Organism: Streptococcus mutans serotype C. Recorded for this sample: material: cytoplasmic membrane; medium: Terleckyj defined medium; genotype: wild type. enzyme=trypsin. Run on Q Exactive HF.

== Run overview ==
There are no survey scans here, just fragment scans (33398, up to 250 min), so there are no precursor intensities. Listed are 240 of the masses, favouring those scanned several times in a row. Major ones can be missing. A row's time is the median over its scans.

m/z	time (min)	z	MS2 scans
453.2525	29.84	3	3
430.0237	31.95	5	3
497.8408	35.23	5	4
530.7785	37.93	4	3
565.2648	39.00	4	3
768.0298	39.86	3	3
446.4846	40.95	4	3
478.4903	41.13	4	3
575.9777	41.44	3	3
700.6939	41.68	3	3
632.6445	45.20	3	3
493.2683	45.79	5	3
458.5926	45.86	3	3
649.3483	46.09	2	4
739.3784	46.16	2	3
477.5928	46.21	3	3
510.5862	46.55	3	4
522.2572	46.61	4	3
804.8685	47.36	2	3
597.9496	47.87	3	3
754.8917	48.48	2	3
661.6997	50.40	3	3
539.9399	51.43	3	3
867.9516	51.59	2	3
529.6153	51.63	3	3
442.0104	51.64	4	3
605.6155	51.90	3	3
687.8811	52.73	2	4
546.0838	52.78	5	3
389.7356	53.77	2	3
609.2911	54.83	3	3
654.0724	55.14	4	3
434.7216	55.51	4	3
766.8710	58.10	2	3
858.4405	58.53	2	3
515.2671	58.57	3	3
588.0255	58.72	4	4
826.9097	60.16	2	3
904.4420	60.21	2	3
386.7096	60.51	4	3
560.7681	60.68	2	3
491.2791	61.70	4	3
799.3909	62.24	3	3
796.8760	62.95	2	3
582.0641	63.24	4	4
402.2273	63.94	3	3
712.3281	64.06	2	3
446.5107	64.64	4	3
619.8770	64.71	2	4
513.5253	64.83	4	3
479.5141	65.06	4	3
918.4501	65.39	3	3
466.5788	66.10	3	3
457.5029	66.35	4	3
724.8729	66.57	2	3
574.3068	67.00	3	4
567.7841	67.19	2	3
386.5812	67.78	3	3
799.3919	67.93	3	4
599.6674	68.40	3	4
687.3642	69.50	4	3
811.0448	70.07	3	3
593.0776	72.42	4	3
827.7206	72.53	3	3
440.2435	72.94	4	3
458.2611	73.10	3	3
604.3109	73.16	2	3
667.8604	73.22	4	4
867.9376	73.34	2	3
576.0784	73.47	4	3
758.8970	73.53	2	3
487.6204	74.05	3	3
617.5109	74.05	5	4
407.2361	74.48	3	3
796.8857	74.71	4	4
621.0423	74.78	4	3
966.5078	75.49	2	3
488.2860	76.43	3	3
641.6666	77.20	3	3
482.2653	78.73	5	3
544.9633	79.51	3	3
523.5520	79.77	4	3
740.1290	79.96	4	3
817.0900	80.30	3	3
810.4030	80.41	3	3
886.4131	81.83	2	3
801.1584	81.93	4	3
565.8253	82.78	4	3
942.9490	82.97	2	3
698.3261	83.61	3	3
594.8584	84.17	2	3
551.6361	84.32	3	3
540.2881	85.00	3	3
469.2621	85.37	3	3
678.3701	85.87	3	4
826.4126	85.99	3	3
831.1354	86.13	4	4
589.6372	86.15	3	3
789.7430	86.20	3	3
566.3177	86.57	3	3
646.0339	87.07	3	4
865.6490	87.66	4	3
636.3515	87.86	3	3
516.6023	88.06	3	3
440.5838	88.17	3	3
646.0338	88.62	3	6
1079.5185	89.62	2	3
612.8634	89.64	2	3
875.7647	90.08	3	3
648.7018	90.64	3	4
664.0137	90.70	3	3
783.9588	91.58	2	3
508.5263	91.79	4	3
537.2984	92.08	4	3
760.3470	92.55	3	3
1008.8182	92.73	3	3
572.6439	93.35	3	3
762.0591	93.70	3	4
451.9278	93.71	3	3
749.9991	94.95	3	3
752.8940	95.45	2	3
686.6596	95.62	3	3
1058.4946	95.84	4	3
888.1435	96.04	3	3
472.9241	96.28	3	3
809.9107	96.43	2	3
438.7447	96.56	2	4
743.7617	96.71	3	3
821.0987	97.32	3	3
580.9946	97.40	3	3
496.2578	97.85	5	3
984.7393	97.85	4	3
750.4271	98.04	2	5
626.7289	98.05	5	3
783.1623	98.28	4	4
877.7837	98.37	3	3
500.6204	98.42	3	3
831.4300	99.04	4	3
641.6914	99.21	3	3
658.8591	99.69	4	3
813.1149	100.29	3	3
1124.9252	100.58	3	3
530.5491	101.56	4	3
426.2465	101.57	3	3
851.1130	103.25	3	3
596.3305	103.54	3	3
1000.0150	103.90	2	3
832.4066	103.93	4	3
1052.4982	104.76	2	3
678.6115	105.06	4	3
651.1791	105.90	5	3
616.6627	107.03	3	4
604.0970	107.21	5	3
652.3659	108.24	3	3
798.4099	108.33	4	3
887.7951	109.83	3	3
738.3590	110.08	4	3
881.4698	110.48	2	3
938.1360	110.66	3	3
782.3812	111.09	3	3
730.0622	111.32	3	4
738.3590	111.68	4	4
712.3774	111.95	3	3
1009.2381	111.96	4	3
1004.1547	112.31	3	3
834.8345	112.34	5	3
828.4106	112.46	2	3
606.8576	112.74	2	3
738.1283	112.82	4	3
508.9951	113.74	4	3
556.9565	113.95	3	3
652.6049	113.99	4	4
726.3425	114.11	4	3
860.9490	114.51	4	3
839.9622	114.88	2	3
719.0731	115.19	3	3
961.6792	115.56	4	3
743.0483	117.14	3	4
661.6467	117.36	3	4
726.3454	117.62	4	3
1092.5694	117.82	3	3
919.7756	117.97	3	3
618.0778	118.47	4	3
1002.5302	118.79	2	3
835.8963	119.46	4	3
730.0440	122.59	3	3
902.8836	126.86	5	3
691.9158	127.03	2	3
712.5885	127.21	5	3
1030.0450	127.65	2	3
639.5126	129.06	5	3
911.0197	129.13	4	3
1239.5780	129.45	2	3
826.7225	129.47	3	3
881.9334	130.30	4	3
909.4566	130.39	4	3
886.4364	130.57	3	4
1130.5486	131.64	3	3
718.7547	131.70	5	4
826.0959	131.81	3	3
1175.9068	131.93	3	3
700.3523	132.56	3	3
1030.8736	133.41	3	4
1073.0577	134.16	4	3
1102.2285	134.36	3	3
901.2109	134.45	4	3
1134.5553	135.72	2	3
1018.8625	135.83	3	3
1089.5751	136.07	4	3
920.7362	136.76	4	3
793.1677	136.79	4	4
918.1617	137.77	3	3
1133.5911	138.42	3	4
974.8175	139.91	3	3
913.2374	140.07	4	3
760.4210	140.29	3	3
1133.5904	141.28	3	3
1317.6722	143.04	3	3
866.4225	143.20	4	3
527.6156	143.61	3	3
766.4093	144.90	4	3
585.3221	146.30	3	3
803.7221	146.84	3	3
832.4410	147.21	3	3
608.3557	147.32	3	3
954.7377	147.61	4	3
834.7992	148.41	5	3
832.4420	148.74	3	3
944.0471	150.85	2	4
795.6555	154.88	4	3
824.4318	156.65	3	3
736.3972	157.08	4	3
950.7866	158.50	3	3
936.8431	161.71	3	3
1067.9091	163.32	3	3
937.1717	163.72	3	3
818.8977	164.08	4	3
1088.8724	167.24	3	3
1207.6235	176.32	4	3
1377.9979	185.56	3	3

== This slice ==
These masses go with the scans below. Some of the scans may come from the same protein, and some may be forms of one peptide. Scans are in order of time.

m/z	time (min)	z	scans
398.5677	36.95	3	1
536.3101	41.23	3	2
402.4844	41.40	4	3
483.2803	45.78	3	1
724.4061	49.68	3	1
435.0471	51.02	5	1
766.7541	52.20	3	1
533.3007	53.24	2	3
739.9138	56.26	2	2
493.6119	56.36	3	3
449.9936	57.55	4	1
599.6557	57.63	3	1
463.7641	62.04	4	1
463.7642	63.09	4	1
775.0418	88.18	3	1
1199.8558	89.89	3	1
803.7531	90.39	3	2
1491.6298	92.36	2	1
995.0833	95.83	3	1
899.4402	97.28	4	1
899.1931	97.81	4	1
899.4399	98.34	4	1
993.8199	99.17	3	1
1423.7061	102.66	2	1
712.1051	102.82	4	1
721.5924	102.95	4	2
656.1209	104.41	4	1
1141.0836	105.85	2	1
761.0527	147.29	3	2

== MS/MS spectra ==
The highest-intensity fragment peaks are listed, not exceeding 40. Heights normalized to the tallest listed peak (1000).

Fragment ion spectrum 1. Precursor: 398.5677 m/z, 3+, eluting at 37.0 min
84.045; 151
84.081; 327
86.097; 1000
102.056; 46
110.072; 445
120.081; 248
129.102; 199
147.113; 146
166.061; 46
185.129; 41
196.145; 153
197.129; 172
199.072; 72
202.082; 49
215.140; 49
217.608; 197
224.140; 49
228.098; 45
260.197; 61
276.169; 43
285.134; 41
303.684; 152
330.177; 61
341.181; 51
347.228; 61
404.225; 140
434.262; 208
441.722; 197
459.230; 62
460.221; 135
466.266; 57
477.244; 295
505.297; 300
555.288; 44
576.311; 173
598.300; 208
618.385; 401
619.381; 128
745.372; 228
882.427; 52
Top candidate: KSNFVLASSLK
Confidence: near certain, 99%
Fragment matches:
mz,ion
147.113,y(1)
260.197,y(2)
347.228,y(3)
434.262,y(4)
505.297,y(5)
618.385,y(6)
330.177,b(3)
477.244,b(4)
576.311,b(5)
129.102,y(1)-H2O
459.230,b(4)-H2O
460.221,b(4)-NH3
185.129,internal LA
202.082,internal SN
84.081,imm K-NH3
86.097,imm L/I
120.081,imm F

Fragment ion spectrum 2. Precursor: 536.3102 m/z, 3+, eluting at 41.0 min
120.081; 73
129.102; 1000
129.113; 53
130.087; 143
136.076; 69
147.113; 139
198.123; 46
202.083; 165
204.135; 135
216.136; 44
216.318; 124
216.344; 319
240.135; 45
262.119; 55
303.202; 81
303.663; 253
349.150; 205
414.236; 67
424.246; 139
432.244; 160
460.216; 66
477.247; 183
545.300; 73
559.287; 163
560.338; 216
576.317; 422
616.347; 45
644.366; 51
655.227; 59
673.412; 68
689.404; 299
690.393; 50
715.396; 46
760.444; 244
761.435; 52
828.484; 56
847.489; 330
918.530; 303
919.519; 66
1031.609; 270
Compared with scan 1, this peptide measures about 413.23 Da heavier. The peaks in common include scan 1's b(4), b(5) and y(1). Shifted by that mass: that scan's y(2) to 673.412 (y(6) here), y(4) to 847.489 (y(8) here), y(5) to 918.530 (y(9) here), y(6) to 1031.609 (y(10) here).
Top candidate: KSNFVLASSLKEVGK
Confidence: near certain, 99%
Fragment matches:
mz,ion
147.113,y(1)
204.135,y(2)
303.202,y(3)
432.244,y(4)
560.338,y(5)
673.412,y(6)
847.489,y(8)
918.530,y(9)
1031.609,y(10)
216.136,b(2)
477.247,b(4)
576.317,b(5)
689.404,b(6)
760.444,b(7)
424.246,b(8)++
129.102,y(1)-H2O
130.087,y(1)-NH3
414.236,y(4)-H2O
198.123,b(2)-H2O
460.216,b(4)-NH3
559.287,b(5)-NH3
202.083,internal SN
262.119,internal NF
349.150,internal SNF
120.081,imm F

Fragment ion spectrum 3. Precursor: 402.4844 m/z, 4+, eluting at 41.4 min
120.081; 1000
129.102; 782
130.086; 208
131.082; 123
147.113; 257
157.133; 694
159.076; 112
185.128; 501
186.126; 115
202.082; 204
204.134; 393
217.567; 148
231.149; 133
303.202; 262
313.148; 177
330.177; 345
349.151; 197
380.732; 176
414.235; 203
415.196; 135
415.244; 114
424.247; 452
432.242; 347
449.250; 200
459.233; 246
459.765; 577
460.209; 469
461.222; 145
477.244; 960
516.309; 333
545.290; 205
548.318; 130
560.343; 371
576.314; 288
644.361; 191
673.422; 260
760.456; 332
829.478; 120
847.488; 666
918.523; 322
Same neutral mass as scan 2, in a different charge state and at about the same time. Shared peaks include that scan's y(1), y(2), y(3), y(4), y(5), y(6), y(8) and y(9).
Top candidate: KSNFVLASSLKEVGK
Confidence: near certain, 99%
Fragment matches:
mz,ion
147.113,y(1)
204.134,y(2)
303.202,y(3)
432.242,y(4)
560.343,y(5)
673.422,y(6)
760.456,y(7)
380.732,y(7)++
847.488,y(8)
424.247,y(8)++
918.523,y(9)
459.765,y(9)++
516.309,y(10)++
330.177,b(3)
477.244,b(4)
576.314,b(5)
129.102,y(1)-H2O
130.086,y(1)-NH3
186.126,y(2)-H2O
414.235,y(4)-H2O
829.478,y(8)-H2O
415.244,y(8)-H2O++
313.148,b(3)-NH3
459.233,b(4)-H2O
449.250,a(4)
548.318,a(5)
131.082,internal AS-CO
157.133,internal LA-CO
159.076,internal AS
185.128,internal LA
202.082,internal SN
349.151,internal SNF
120.081,imm F

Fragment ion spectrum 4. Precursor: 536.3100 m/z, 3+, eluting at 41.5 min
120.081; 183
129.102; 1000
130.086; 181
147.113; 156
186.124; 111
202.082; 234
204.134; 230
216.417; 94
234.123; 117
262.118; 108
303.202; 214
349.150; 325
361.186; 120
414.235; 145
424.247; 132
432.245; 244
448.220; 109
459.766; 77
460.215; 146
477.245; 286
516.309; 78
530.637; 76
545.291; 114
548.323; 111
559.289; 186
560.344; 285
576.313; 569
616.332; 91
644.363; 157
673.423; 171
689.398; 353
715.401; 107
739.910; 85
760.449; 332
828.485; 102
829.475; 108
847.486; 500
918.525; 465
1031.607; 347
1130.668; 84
The same neutral mass as scan 3, in a different charge state and at about the same time. Shared peaks include that scan's y(4), y(5), y(6), y(8), y(8)++, y(9), y(9)++ and y(10)++.
Top candidate: KSNFVLASSLKEVGK
Confidence: near certain, 99%
Fragment matches:
mz,ion
147.113,y(1)
204.134,y(2)
303.202,y(3)
432.245,y(4)
560.344,y(5)
673.423,y(6)
847.486,y(8)
424.247,y(8)++
918.525,y(9)
459.766,y(9)++
1031.607,y(10)
516.309,y(10)++
1130.668,y(11)
739.910,y(14)++
477.245,b(4)
576.313,b(5)
689.398,b(6)
129.102,y(1)-H2O
130.086,y(1)-NH3
186.124,y(2)-H2O
414.235,y(4)-H2O
829.475,y(8)-H2O
460.215,b(4)-NH3
559.289,b(5)-NH3
530.637,p-NH3+++
202.082,internal SN
234.123,internal NF-CO
262.118,internal NF
349.150,internal SNF
361.186,internal NFV
448.220,internal SNFV
120.081,imm F

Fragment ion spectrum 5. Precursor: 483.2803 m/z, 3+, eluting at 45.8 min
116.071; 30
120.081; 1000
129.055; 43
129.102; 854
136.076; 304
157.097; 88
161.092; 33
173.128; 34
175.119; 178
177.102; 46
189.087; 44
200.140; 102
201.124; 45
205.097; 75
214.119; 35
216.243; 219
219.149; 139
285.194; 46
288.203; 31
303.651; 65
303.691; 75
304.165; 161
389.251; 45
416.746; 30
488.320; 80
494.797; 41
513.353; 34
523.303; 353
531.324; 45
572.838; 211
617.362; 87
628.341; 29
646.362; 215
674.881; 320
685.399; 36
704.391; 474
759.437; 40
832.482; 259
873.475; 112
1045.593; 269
Top candidate: VGFVGGVKSEVITR
Confidence: near certain, 99%
Fragment matches:
mz,ion
175.119,y(1)
389.251,y(3)
488.320,y(4)
617.362,y(5)
704.391,y(6)
832.482,y(7)
416.746,y(7)++
494.797,y(9)++
1045.593,y(10)
523.303,y(10)++
572.838,y(11)++
646.362,y(12)++
674.881,y(13)++
157.097,b(2)
304.165,b(3)
129.102,a(2)
177.102,internal GF-CO
205.097,internal GF
214.119,internal VGG
120.081,imm F

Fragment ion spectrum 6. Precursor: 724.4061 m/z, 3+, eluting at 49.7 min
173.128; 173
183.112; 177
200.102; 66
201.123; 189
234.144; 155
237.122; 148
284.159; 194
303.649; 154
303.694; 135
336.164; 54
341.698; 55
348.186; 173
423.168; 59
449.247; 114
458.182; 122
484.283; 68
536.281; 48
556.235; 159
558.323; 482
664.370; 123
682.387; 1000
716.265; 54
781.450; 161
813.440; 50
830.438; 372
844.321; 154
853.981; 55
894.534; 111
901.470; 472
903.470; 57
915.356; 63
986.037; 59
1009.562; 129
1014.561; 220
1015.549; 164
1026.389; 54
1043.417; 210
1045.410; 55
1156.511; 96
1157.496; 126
Top candidate: VTTYGLKDKGVDLVPTHLSK
Confidence: very likely, 90%
Fragment matches:
mz,ion
234.144,y(2)
484.283,y(4)
682.387,y(6)
341.698,y(6)++
781.450,y(7)
894.534,y(8)
1009.562,y(9)
853.981,y(16)++
986.037,y(18)++
201.123,b(2)
664.370,y(6)-H2O
183.112,b(2)-H2O
284.159,b(3)-H2O
173.128,a(2)
336.164,internal PTH
449.247,internal PTHL
536.281,internal PTHLS

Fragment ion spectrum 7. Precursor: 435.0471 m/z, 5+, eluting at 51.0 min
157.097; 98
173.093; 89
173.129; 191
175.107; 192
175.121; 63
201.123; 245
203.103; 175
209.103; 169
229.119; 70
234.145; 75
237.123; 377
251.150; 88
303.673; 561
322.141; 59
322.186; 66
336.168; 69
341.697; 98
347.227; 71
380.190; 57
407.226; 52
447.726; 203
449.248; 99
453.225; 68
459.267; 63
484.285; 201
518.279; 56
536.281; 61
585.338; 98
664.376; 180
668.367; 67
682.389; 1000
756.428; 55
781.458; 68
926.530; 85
Same neutral mass as scan 6, in a different charge state. Recurring here: scan 6's b(2), y(2), y(4), y(6), y(6)++ and y(7).
Top candidate: VTTYGLKDKGVDLVPTHLSK
Confidence: very likely, 90%
Fragment matches:
mz,ion
234.145,y(2)
347.227,y(3)
484.285,y(4)
585.338,y(5)
682.389,y(6)
341.697,y(6)++
781.458,y(7)
201.123,b(2)
664.376,y(6)-H2O
926.530,y(17)-H2O++
173.129,a(2)
157.097,internal GV
175.107,internal TT-CO
203.103,internal TT
229.119,internal DL
251.150,internal HL
322.141,internal TYG
336.168,internal PTH
449.248,internal PTHL
536.281,internal PTHLS

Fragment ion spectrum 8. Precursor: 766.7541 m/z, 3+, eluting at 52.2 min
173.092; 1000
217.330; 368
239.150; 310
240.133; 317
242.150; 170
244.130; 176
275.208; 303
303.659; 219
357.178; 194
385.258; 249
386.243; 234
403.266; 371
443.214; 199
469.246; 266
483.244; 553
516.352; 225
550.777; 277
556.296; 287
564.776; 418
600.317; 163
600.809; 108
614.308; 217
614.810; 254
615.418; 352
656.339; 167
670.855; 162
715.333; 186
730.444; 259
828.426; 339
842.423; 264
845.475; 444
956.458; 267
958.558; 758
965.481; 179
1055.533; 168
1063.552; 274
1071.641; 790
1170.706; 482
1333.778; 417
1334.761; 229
Top candidate: TAADNKNIHYVIIDDVIQKK
Confidence: near certain, 99%
Fragment matches:
mz,ion
275.208,y(2)
403.266,y(3)
516.352,y(4)
615.418,y(5)
730.444,y(6)
845.475,y(7)
958.558,y(8)
1071.641,y(9)
1170.706,y(10)
1333.778,y(11)
173.092,b(2)
244.130,b(3)
715.333,b(7)
828.426,b(8)
965.481,b(9)
483.244,b(9)++
564.776,b(10)++
614.308,b(11)++
670.855,b(12)++
842.423,b(15)++
385.258,y(3)-H2O
386.243,y(3)-NH3
242.150,internal IQ
443.214,internal IDDV
614.810,b(11)++ iso1

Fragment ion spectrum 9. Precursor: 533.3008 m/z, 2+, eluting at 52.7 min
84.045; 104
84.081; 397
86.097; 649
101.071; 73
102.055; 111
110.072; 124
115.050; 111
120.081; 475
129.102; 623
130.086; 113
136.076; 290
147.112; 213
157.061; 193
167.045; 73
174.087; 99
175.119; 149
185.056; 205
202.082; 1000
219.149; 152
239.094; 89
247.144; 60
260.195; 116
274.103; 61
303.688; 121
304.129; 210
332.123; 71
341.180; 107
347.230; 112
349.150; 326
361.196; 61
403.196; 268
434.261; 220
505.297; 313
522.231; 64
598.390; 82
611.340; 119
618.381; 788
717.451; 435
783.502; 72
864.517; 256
Against scan 1, this peptide measures about 128.09 Da lighter. Shared peaks include scan 1's y(1), y(2), y(3), y(4), y(5) and y(6). Moved by the same mass: scan 1's b(3) to 202.082 (b(2) here), b(4) to 349.150 (b(3) here).
Top candidate: SNFVLASSLK
Confidence: near certain, 99%
Fragment matches:
mz,ion
147.112,y(1)
260.195,y(2)
347.230,y(3)
434.261,y(4)
505.297,y(5)
618.381,y(6)
717.451,y(7)
864.517,y(8)
202.082,b(2)
349.150,b(3)
129.102,y(1)-H2O
130.086,y(1)-NH3
185.056,b(2)-NH3
332.123,b(3)-NH3
174.087,a(2)
219.149,internal FV-CO
247.144,internal FV
84.081,imm K-NH3
86.097,imm L/I
120.081,imm F

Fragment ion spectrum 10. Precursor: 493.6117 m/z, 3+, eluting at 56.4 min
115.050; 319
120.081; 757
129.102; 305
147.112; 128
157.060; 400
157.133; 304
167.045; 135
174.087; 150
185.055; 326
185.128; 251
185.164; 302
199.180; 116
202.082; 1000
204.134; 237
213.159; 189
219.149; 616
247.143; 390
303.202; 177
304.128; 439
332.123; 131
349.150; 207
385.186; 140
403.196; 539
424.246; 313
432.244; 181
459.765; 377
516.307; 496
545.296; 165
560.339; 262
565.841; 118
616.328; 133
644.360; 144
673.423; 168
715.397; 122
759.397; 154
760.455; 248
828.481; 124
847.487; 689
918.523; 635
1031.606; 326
Against scan 4, the neutral mass is about 128.09 Da lighter. The peaks in common include scan 4's y(5), y(6), y(8), y(8)++, y(9), y(9)++, y(10) and y(10)++. Moved by the same mass: scan 4's b(4) to 349.150 (b(3) here).
Top candidate: SNFVLASSLKEVGK
Confidence: near certain, 99%
Fragment matches:
mz,ion
147.112,y(1)
204.134,y(2)
303.202,y(3)
432.244,y(4)
560.339,y(5)
673.423,y(6)
760.455,y(7)
847.487,y(8)
424.246,y(8)++
918.523,y(9)
459.765,y(9)++
1031.606,y(10)
516.307,y(10)++
565.841,y(11)++
202.082,b(2)
349.150,b(3)
129.102,y(1)-H2O
185.055,b(2)-NH3
332.123,b(3)-NH3
174.087,a(2)
157.133,internal LA-CO
185.128,internal LA
185.164,internal VL-CO
213.159,internal VL
219.149,internal FV-CO
247.143,internal FV
120.081,imm F

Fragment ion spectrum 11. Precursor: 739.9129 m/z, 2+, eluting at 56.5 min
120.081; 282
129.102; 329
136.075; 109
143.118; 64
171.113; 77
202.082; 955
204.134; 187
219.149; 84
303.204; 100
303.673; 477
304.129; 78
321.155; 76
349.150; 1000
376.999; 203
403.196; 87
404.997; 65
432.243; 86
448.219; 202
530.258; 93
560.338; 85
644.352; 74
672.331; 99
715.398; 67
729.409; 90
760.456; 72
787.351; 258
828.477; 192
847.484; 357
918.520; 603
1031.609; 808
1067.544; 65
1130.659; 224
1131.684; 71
The same neutral mass as scan 10, in a different charge state and at about the same time. The peaks in common include that scan's y(2), y(3), y(4), y(5), y(7), y(8), y(9) and y(10).
Top candidate: SNFVLASSLKEVGK
Confidence: near certain, 99%
Fragment matches:
mz,ion
204.134,y(2)
303.204,y(3)
432.243,y(4)
560.338,y(5)
760.456,y(7)
847.484,y(8)
918.520,y(9)
1031.609,y(10)
202.082,b(2)
349.150,b(3)
448.219,b(4)
129.102,y(1)-H2O
321.155,a(3)
120.081,imm F

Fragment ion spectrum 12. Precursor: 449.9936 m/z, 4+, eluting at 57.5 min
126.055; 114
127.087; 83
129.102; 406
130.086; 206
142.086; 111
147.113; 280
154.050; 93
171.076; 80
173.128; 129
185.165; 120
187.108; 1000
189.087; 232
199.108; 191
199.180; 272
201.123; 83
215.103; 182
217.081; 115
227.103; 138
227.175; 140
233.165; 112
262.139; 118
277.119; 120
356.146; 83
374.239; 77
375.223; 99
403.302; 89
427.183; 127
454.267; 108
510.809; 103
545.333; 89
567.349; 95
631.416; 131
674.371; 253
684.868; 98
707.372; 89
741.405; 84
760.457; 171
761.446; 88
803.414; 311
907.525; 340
Top candidate: SEVITRFEKGFEAGVK
Confidence: very likely, 90%
Fragment matches:
mz,ion
147.113,y(1)
374.239,y(4)
707.372,y(7)
684.868,y(12)++
741.405,y(13)++
217.081,b(2)
129.102,y(1)-H2O
130.086,y(1)-NH3
189.087,a(2)
Likely co-fragmented peptide: DVLLFELDKKK/3 at m/z 449.93, with b(2) 215.103, y(3) 403.302, y(5) 631.416, y(6) 760.457, y(7) 907.525

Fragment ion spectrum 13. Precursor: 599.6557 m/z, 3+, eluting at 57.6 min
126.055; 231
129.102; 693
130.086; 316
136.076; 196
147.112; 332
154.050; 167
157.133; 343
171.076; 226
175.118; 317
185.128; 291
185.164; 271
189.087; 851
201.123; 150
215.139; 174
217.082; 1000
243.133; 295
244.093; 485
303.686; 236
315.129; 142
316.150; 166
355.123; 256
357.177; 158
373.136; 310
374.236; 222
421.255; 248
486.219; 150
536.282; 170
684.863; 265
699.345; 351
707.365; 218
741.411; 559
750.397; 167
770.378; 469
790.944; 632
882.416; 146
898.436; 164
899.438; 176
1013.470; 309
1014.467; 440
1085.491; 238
The same neutral mass as scan 12, at another charge and at about the same time. The peaks in common include that scan's b(2), y(1), y(4), y(7), y(12)++ and y(13)++.
Top candidate: SEVITRFEKGFEAGVK
Confidence: very likely, 90%
Fragment matches:
mz,ion
147.112,y(1)
374.236,y(4)
707.365,y(7)
684.863,y(12)++
741.411,y(13)++
790.944,y(14)++
217.082,b(2)
316.150,b(3)
129.102,y(1)-H2O
130.086,y(1)-NH3
189.087,a(2)
357.177,internal EAGV
Likely co-fragmented peptide: LADQAYDFVR/2 at m/z 599.30, with y(1) 175.118, b(2) 185.128, y(3) 421.255, y(4) 536.282, y(5) 699.345, y(6) 770.378, y(7) 898.436, y(8) 1013.470

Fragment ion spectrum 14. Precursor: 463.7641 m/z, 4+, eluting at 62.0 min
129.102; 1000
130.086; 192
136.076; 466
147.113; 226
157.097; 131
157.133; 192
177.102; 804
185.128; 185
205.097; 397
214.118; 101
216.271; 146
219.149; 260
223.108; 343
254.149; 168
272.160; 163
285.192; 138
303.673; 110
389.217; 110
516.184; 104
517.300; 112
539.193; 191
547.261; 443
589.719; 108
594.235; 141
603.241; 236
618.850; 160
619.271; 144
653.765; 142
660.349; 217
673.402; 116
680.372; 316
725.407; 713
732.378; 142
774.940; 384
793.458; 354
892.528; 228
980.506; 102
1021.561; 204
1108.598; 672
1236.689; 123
Compared with scan 5, the neutral mass is about 404.21 Da heavier. The peaks in common include scan 5's b(2). Shifted by that mass: that scan's y(3) to 793.458 (y(6) here), y(4) to 892.528 (y(7) here), y(5) to 1021.561 (y(8) here), y(6) to 1108.598 (y(9) here), y(7) to 1236.689 (y(10) here).
Top candidate: VGFVGGVKSEVITRFEK
Confidence: near certain, 99%
Fragment matches:
mz,ion
147.113,y(1)
680.372,y(5)
793.458,y(6)
892.528,y(7)
1021.561,y(8)
1108.598,y(9)
1236.689,y(10)
618.850,y(10)++
725.407,y(13)++
774.940,y(14)++
157.097,b(2)
130.086,y(1)-NH3
129.102,a(2)
177.102,internal GF-CO
205.097,internal GF
214.118,internal VGG
285.192,internal GVK

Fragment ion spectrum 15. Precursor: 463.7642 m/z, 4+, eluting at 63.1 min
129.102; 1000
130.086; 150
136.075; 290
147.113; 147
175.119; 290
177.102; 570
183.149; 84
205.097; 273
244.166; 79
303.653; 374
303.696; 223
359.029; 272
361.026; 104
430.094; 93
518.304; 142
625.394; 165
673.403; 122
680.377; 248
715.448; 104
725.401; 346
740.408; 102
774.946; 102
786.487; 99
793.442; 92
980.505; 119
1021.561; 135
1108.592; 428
Same precursor as scan 14. Recurring here: scan 14's y(1), y(5), y(6), y(8), y(9), y(13)++ and y(14)++.
Top candidate: VGFVGGVKSEVITRFEK
Confidence: very likely, 90%
Fragment matches:
mz,ion
147.113,y(1)
680.377,y(5)
793.442,y(6)
1021.561,y(8)
1108.592,y(9)
725.401,y(13)++
774.946,y(14)++
130.086,y(1)-NH3
129.102,a(2)
177.102,internal GF-CO
205.097,internal GF
518.304,internal ITRF

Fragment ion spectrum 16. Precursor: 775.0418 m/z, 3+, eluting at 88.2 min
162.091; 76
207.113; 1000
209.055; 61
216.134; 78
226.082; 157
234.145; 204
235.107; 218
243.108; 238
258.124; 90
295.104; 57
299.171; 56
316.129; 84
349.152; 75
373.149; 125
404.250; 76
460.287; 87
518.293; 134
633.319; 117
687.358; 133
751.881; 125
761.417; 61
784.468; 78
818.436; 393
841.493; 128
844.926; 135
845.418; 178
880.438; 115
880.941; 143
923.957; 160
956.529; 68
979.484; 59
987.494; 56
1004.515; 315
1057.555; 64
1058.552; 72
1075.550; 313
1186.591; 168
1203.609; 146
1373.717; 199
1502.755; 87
Top candidate: SFNQSAWEGLQAWGKDNGLSK
Confidence: near certain, 99%
Fragment matches:
mz,ion
234.145,y(2)
404.250,y(4)
518.293,y(5)
633.319,y(6)
761.417,y(7)
818.436,y(8)
1004.515,y(9)
1075.550,y(10)
1203.609,y(11)
1373.717,y(13)
687.358,y(13)++
1502.755,y(14)
751.881,y(14)++
844.926,y(15)++
880.438,y(16)++
923.957,y(17)++
235.107,b(2)
349.152,b(3)
216.134,y(2)-H2O
987.494,y(9)-NH3
1186.591,y(11)-NH3
207.113,a(2)
243.108,internal NQ
258.124,internal AW
299.171,internal GLQ
316.129,internal WE
373.149,internal WEG
880.941,y(16)++ iso1

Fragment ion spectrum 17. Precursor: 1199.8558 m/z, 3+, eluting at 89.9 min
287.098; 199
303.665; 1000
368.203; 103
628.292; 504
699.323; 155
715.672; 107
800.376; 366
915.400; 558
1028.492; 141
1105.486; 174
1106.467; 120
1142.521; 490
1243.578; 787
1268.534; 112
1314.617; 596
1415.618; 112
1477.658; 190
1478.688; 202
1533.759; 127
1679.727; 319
Top candidate: DNGLSKGNGFDYFQSASESDYATNLDTASSSGYK selected as M+1
Confidence: very likely, 85%
Fragment matches:
mz,ion
628.292,y(6)
699.323,y(7)
800.376,y(8)
915.400,y(9)
1028.492,y(10)
1142.521,y(11)
1243.578,y(12)
1314.617,y(13)
1477.658,y(14)
1679.727,y(16)
287.098,b(3)
1105.486,b(11)
1268.534,b(12)
1415.618,b(13)

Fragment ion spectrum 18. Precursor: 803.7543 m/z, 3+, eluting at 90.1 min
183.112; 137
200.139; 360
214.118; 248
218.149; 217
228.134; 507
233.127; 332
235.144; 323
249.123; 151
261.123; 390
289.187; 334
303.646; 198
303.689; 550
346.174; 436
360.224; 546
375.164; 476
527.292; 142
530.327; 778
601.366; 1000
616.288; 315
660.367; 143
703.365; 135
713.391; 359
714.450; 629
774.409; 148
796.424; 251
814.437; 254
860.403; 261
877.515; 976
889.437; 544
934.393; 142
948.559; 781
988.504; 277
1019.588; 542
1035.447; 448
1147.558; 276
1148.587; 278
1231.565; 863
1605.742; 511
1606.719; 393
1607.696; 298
Top candidate: KNNVASVTFADNEAAYLAGIAAAK
Confidence: near certain, 99%
Fragment matches:
mz,ion
218.149,y(2)
289.187,y(3)
360.224,y(4)
530.327,y(6)
601.366,y(7)
714.450,y(8)
877.515,y(9)
948.559,y(10)
1019.588,y(11)
527.292,b(5)
713.391,b(7)
814.437,b(8)
1147.558,b(11)
200.139,y(2)-H2O
796.424,b(8)-H2O
214.118,internal NV
249.123,internal TF

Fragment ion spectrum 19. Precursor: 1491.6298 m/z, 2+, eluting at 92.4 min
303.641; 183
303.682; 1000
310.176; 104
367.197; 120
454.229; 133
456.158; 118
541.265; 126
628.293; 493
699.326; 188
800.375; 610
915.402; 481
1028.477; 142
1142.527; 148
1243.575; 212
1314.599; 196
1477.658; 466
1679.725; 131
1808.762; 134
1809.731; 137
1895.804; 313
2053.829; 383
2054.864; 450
Top candidate: GNGFDYFQSASESDYATNLDTASSSGYK
Confidence: near certain, 99%
Fragment matches:
mz,ion
310.176,y(2)
367.197,y(3)
454.229,y(4)
541.265,y(5)
628.293,y(6)
699.326,y(7)
800.375,y(8)
915.402,y(9)
1028.477,y(10)
1142.527,y(11)
1243.575,y(12)
1314.599,y(13)
1477.658,y(14)
1679.725,y(16)
1808.762,y(17)
1895.804,y(18)

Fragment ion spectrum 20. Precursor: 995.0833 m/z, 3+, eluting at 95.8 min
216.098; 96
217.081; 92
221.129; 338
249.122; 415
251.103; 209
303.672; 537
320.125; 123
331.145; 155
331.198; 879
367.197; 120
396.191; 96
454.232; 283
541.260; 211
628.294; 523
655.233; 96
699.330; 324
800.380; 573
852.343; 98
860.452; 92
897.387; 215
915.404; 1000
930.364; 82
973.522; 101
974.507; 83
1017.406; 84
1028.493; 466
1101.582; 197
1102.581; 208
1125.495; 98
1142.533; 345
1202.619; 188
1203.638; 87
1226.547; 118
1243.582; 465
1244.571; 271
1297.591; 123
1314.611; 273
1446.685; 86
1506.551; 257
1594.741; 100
Compared with scan 19, this peptide measures about 0.98 Da heavier. The peaks in common include scan 19's y(6), y(7), y(8), y(9), y(10), y(11), y(12) and y(13).
Top candidate: GN[+0.9840]GFDYFQSASESDYATNLDTASSSGYK
Confidence: very likely, 90%
Fragment matches:
mz,ion
367.197,y(3)
454.232,y(4)
541.260,y(5)
628.294,y(6)
699.330,y(7)
800.380,y(8)
915.404,y(9)
1028.493,y(10)
1142.533,y(11)
1243.582,y(12)
1314.611,y(13)
655.233,b(6)
930.364,b(8)
1017.406,b(9)
1506.551,b(14)
897.387,y(9)-H2O
1125.495,y(11)-NH3
1226.547,y(12)-NH3
1297.591,y(13)-NH3
216.098,internal QS
217.081,internal SE
320.125,internal N[+0.9840]GF

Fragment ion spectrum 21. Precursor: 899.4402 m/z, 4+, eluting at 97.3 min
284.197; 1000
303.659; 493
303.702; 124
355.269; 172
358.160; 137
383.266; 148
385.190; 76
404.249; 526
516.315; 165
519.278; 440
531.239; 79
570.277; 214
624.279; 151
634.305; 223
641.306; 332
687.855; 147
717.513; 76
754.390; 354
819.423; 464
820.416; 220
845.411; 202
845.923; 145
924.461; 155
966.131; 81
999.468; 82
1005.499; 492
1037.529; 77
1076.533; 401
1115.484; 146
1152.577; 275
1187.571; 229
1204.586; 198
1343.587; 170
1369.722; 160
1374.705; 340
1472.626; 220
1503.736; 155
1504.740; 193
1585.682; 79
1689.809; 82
Top candidate: VAIVTDTGGVDDKSFNQSAWEGLQAWGKDN[+0.9840]GLSK
Confidence: very likely, 90%
Fragment matches:
mz,ion
404.249,y(4)
519.278,y(5)
634.305,y(6)
819.423,y(8)
1005.499,y(9)
1076.533,y(10)
1204.586,y(11)
1374.705,y(13)
687.855,y(13)++
1503.736,y(14)
1689.809,y(15)
845.411,y(15)++
924.461,y(17)++
999.468,y(28)+++
284.197,b(3)
383.266,b(4)
1187.571,y(11)-NH3
355.269,a(4)
1504.740,y(14) iso1

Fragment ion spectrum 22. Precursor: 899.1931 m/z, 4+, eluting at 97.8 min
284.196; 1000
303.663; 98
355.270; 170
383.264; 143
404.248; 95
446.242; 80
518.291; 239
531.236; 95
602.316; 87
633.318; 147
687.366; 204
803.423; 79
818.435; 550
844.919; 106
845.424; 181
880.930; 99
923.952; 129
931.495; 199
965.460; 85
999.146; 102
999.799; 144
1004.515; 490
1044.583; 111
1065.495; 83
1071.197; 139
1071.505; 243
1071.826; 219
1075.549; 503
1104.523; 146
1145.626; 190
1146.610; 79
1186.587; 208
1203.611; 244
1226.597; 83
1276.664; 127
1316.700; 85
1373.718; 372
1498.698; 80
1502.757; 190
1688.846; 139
Compared with scan 21, this peptide measures about 0.99 Da lighter. Shared peaks include scan 21's b(3), b(4) and y(4). Moved by the same mass: that scan's y(5) to 518.291, y(6) to 633.318, y(8) to 818.435, y(9) to 1004.515, y(10) to 1075.549.
Top candidate: VAIVTDTGGVDDKSFNQSAWEGLQAWGKDNGLSK
Confidence: very likely, 90%
Fragment matches:
mz,ion
404.248,y(4)
518.291,y(5)
633.318,y(6)
818.435,y(8)
1004.515,y(9)
1075.549,y(10)
1203.611,y(11)
602.316,y(11)++
1316.700,y(12)
1373.718,y(13)
687.366,y(13)++
1502.757,y(14)
1688.846,y(15)
844.919,y(15)++
923.952,y(17)++
965.460,y(27)+++
999.146,y(28)+++
284.196,b(3)
383.264,b(4)
1186.587,y(11)-NH3
355.270,a(4)
845.424,y(15)++ iso1

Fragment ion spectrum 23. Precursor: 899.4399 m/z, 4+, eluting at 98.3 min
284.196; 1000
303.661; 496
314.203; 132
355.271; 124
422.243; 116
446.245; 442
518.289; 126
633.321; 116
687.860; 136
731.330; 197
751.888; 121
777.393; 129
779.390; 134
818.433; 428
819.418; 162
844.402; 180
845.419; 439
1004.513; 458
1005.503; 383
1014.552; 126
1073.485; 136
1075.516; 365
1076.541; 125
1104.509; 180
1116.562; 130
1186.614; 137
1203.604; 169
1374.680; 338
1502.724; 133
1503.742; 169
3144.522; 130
Top candidate: VAIVTDTGGVDDKSFNQSAWEGLQ[+0.9840]AWGKDNGLSK
Confidence: long shot, 25%
Other possibilities: VAIVTDTGGVDDKSFNQSAWEGLQAWGKDN[+0.9840]GLSK, long shot, 5%
Fragment matches, assuming the first:
mz,ion
518.289,y(5)
633.321,y(6)
818.433,y(8)
1004.513,y(9)
1374.680,y(13)
687.860,y(13)++
1503.742,y(14)
845.419,y(15)++
1104.509,y(31)+++
284.196,b(3)

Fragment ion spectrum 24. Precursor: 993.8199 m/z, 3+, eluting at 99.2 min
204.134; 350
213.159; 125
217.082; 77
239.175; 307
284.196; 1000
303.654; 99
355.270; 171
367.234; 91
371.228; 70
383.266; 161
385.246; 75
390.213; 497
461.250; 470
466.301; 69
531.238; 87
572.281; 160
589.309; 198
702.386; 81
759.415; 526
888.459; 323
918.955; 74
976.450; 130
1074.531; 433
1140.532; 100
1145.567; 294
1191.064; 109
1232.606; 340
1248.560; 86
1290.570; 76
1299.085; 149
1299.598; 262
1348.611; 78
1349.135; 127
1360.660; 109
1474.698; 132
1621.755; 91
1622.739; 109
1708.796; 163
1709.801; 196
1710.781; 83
Against scan 22, this peptide measures about 614.31 Da lighter. The peaks in common include scan 22's b(3) and b(4). Moved by the same mass: that scan's y(8) to 204.134 (y(2) here), y(9) to 390.213 (y(3) here), y(10) to 461.250 (y(4) here), y(11) to 589.309 (y(5) here), y(12) to 702.386 (y(6) here).
Top candidate: VAIVTDTGGVDDKSFNQSAWEGLQAWGK
Confidence: near certain, 98%
Fragment matches:
mz,ion
204.134,y(2)
390.213,y(3)
461.250,y(4)
589.309,y(5)
702.386,y(6)
759.415,y(7)
888.459,y(8)
1074.531,y(9)
1145.567,y(10)
1232.606,y(11)
1360.660,y(12)
1474.698,y(13)
1621.755,y(14)
1708.796,y(15)
918.955,y(16)++
976.450,y(17)++
1140.532,y(21)++
1191.064,y(22)++
1248.560,y(23)++
1299.085,y(24)++
1348.611,y(25)++
284.196,b(3)
383.266,b(4)
572.281,y(5)-NH3
1290.570,y(24)-NH3++
466.301,b(5)-H2O
355.270,a(4)
213.159,internal IV
217.082,internal TD
385.246,internal AIVT
1299.598,y(24)++ iso1
1709.801,y(15) iso1

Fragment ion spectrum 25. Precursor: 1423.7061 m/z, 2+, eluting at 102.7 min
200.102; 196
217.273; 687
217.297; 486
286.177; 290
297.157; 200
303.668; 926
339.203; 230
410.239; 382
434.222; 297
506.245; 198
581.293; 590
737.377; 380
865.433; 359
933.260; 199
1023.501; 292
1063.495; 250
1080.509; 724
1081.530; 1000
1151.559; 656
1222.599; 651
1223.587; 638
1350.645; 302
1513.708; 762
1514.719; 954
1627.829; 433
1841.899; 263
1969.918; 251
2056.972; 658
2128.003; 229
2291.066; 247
Top candidate: TIAAAQYASGADVIYQ[+0.9840]AAGGTGAGVFSEAK
Confidence: long shot, 30%
Other possibilities: TIAAAQYASGADVIYQAAGGTGAGVFSEAK selected as M+1, long shot, 15%
Fragment matches, assuming the first:
mz,ion
434.222,y(4)
581.293,y(5)
737.377,y(7)
865.433,y(9)
1023.501,y(11)
1080.509,y(12)
1151.559,y(13)
1222.599,y(14)
1514.719,y(16)
1841.899,y(19)
1969.918,y(21)
2056.972,y(22)
2128.003,y(23)
2291.066,y(24)
286.177,b(3)
1063.495,y(12)-NH3
339.203,b(4)-H2O
410.239,b(5)-H2O
200.102,internal AQ

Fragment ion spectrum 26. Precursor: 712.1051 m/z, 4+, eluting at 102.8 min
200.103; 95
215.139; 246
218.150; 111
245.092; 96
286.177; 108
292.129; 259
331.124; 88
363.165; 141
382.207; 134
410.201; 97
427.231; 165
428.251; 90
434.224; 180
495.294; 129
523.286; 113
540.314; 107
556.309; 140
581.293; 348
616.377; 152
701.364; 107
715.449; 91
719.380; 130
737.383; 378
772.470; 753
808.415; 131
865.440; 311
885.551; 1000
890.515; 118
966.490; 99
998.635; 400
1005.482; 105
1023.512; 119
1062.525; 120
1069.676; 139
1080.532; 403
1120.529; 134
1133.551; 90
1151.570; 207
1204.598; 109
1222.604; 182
Top candidate: TIAAAQYASGADVIYQAAGGTGAGVFSEAK
Confidence: near certain, 99%
Fragment matches:
mz,ion
218.150,y(2)
434.224,y(4)
581.293,y(5)
737.383,y(7)
808.415,y(8)
865.440,y(9)
966.490,y(10)
1023.512,y(11)
1080.532,y(12)
1151.570,y(13)
1222.604,y(14)
215.139,b(2)
286.177,b(3)
428.251,b(5)
556.309,b(6)
719.380,b(7)
1120.529,b(12)
1062.525,y(12)-H2O
1133.551,y(13)-H2O
1204.598,y(14)-H2O
701.364,b(7)-H2O
200.103,internal AQ
292.129,internal QY
331.124,internal SGAD
363.165,internal AQY
Likely co-fragmented peptide: LGANAILGVSIAVAR/2 at m/z 712.93, with b(5) 427.231, b(6) 540.314, y(6) 616.377, y(7) 715.449, y(8) 772.470, y(9) 885.551, y(10) 998.635, y(11) 1069.676

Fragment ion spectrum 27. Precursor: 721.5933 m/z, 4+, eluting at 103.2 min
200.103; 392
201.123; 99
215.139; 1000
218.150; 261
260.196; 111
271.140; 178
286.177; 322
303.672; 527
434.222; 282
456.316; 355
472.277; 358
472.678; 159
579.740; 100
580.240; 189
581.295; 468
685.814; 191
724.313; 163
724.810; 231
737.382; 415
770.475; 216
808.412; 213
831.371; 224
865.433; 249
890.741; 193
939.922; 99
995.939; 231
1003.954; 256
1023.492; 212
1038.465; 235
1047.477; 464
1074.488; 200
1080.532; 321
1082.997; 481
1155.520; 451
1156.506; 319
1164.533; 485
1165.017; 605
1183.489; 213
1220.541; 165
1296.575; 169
Relative to scan 26, this peptide measures about 37.95 Da heavier. Shared peaks include scan 26's y(2), y(4), y(5), y(7), y(8), y(9), y(11) and y(12).
Top candidate: TIAAAQYASGADVIYQAAGGTGAGVFSEAK plus a calcium ion in place of two protons (+37.947 Da), site not determined
Confidence: very likely, 90%
Fragment matches:
mz,ion
218.150,y(2)
434.222,y(4)
581.295,y(5)
737.382,y(7)
808.412,y(8)
865.433,y(9)
1023.492,y(11)
1080.532,y(12)
939.922,y(19)++
1003.954,y(21)++
1047.477,y(22)++
1082.997,y(23)++
1164.533,y(24)++
215.139,b(2)
286.177,b(3)
201.123,y(2)-NH3
1038.465,y(22)-H2O++
1074.488,y(23)-NH3++
1155.520,y(24)-H2O++
200.103,internal AQ
271.140,internal AAQ

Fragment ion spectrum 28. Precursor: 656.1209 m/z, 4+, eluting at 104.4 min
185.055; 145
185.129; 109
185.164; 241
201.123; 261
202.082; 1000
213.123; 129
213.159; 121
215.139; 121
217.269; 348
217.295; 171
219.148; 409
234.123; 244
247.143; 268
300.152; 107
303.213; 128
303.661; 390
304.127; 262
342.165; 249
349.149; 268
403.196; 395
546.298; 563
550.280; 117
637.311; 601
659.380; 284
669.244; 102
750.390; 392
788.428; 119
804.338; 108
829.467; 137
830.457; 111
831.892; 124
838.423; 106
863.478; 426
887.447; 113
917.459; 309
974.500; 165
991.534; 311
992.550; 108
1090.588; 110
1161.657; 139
Top candidate: SNFVLASSLKEVGKAVQLISTNTSK
Confidence: very likely, 90%
Fragment matches:
mz,ion
550.280,y(5)
637.311,y(6)
750.390,y(7)
863.478,y(8)
991.534,y(9)
1090.588,y(10)
1161.657,y(11)
202.082,b(2)
349.149,b(3)
974.500,y(9)-NH3
185.055,b(2)-NH3

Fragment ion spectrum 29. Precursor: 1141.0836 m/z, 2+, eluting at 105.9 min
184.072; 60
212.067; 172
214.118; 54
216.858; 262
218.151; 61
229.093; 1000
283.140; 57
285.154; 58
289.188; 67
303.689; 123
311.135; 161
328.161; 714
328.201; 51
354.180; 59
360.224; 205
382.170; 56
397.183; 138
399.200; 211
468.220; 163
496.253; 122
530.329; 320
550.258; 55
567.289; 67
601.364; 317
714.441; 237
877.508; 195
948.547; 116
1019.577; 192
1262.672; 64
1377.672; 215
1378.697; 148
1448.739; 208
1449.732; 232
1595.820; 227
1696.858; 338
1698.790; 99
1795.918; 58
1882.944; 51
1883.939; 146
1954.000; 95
Against scan 18, this peptide measures about 128.09 Da lighter. Recurring here: that scan's y(3), y(4), y(6), y(7), y(8), y(9), y(10) and y(11). Moved by the same mass: scan 18's b(5) to 399.200 (b(4) here).
Top candidate: NNVASVTFADNEAAYLAGIAAAK
Confidence: very likely, 90%
Fragment matches:
mz,ion
218.151,y(2)
289.188,y(3)
360.224,y(4)
530.329,y(6)
601.364,y(7)
714.441,y(8)
877.508,y(9)
948.547,y(10)
1019.577,y(11)
1262.672,y(13)
1448.739,y(15)
1595.820,y(16)
1696.858,y(17)
1795.918,y(18)
1882.944,y(19)
1954.000,y(20)
229.093,b(2)
328.161,b(3)
399.200,b(4)
212.067,b(2)-NH3
311.135,b(3)-NH3
382.170,b(4)-NH3
468.220,b(5)-H2O
567.289,b(6)-H2O
214.118,internal NV
285.154,internal NVA
1449.732,y(15) iso1

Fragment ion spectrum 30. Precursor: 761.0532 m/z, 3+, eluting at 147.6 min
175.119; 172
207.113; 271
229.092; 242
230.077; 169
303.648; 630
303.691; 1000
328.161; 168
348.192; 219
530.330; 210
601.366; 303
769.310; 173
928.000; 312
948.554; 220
The same neutral mass as scan 29, in a different charge state, but 42 min later. The peaks in common include that scan's b(2), b(3), y(6), y(7) and y(10).
Top candidate: NNVASVTFADNEAAYLAGIAAAK
Confidence: toss-up, 60%
Fragment matches:
mz,ion
530.330,y(6)
601.366,y(7)
948.554,y(10)
229.092,b(2)
328.161,b(3)
348.192,internal VTF

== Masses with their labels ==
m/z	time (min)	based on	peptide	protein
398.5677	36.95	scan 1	KSNFVLASSLK	lpp
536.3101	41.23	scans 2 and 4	KSNFVLASSLKEVGK	lpp
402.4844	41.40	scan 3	KSNFVLASSLKEVGK	lpp
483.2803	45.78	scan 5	VGFVGGVKSEVITR	lpp
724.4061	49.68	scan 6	VTTYGLKDKGVDLVPTHLSK	lpp
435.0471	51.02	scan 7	VTTYGLKDKGVDLVPTHLSK	lpp
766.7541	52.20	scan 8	TAADNKNIHYVIIDDVIQKK	lpp
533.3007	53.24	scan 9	SNFVLASSLK	lpp
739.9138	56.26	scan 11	SNFVLASSLKEVGK	lpp
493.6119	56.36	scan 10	SNFVLASSLKEVGK	lpp
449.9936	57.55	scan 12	SEVITRFEKGFEAGVK	lpp
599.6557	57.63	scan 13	SEVITRFEKGFEAGVK	lpp
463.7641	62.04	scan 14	VGFVGGVKSEVITRFEK	lpp
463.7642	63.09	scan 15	VGFVGGVKSEVITRFEK	lpp
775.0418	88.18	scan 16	SFNQSAWEGLQAWGKDNGLSK	lpp
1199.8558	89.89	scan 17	DNGLSKGNGFDYFQSASESDYATNLDTASSSGYK selected as M+1	lpp
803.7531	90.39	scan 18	KNNVASVTFADNEAAYLAGIAAAK	lpp
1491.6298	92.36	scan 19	GNGFDYFQSASESDYATNLDTASSSGYK	lpp
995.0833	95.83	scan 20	GN[+0.9840]GFDYFQSASESDYATNLDTASSSGYK	lpp
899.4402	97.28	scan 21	VAIVTDTGGVDDKSFNQSAWEGLQAWGKDN[+0.9840]GLSK	lpp
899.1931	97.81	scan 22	VAIVTDTGGVDDKSFNQSAWEGLQAWGKDNGLSK	lpp
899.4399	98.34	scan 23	VAIVTDTGGVDDKSFNQSAWEGLQ[+0.9840]AWGKDNGLSK (only a guess)	lpp, if the peptide is right
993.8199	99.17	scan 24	VAIVTDTGGVDDKSFNQSAWEGLQAWGK	lpp
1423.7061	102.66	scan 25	TIAAAQYASGADVIYQ[+0.9840]AAGGTGAGVFSEAK (only a guess)	lpp, if the peptide is right
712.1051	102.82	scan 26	TIAAAQYASGADVIYQAAGGTGAGVFSEAK	lpp
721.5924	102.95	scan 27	TIAAAQYASGADVIYQAAGGTGAGVFSEAK, carrying a calcium ion in place of two protons (+37.947 Da) at an undetermined site	lpp
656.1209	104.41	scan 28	SNFVLASSLKEVGKAVQLISTNTSK	lpp
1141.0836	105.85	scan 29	NNVASVTFADNEAAYLAGIAAAK	lpp
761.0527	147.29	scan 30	NNVASVTFADNEAAYLAGIAAAK (uncertain)	lpp, if the peptide is right

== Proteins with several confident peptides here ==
- Scans 1, 2, 3, 4, 5, 6, 7, 8, 9, 10, 11, 12, 13, 14, 15, 16, 17, 18, 19, 20, 21, 22, 24, 26, 27, 28 and 29: 18 peptides of BMP family protein (lpp, Q4U3W7). These scans cover residues 38-99, 115-157, 164-187, 211-240, 274-299 and 307-326 of its 349 residues. Scans 23, 25 and 30 may belong here too.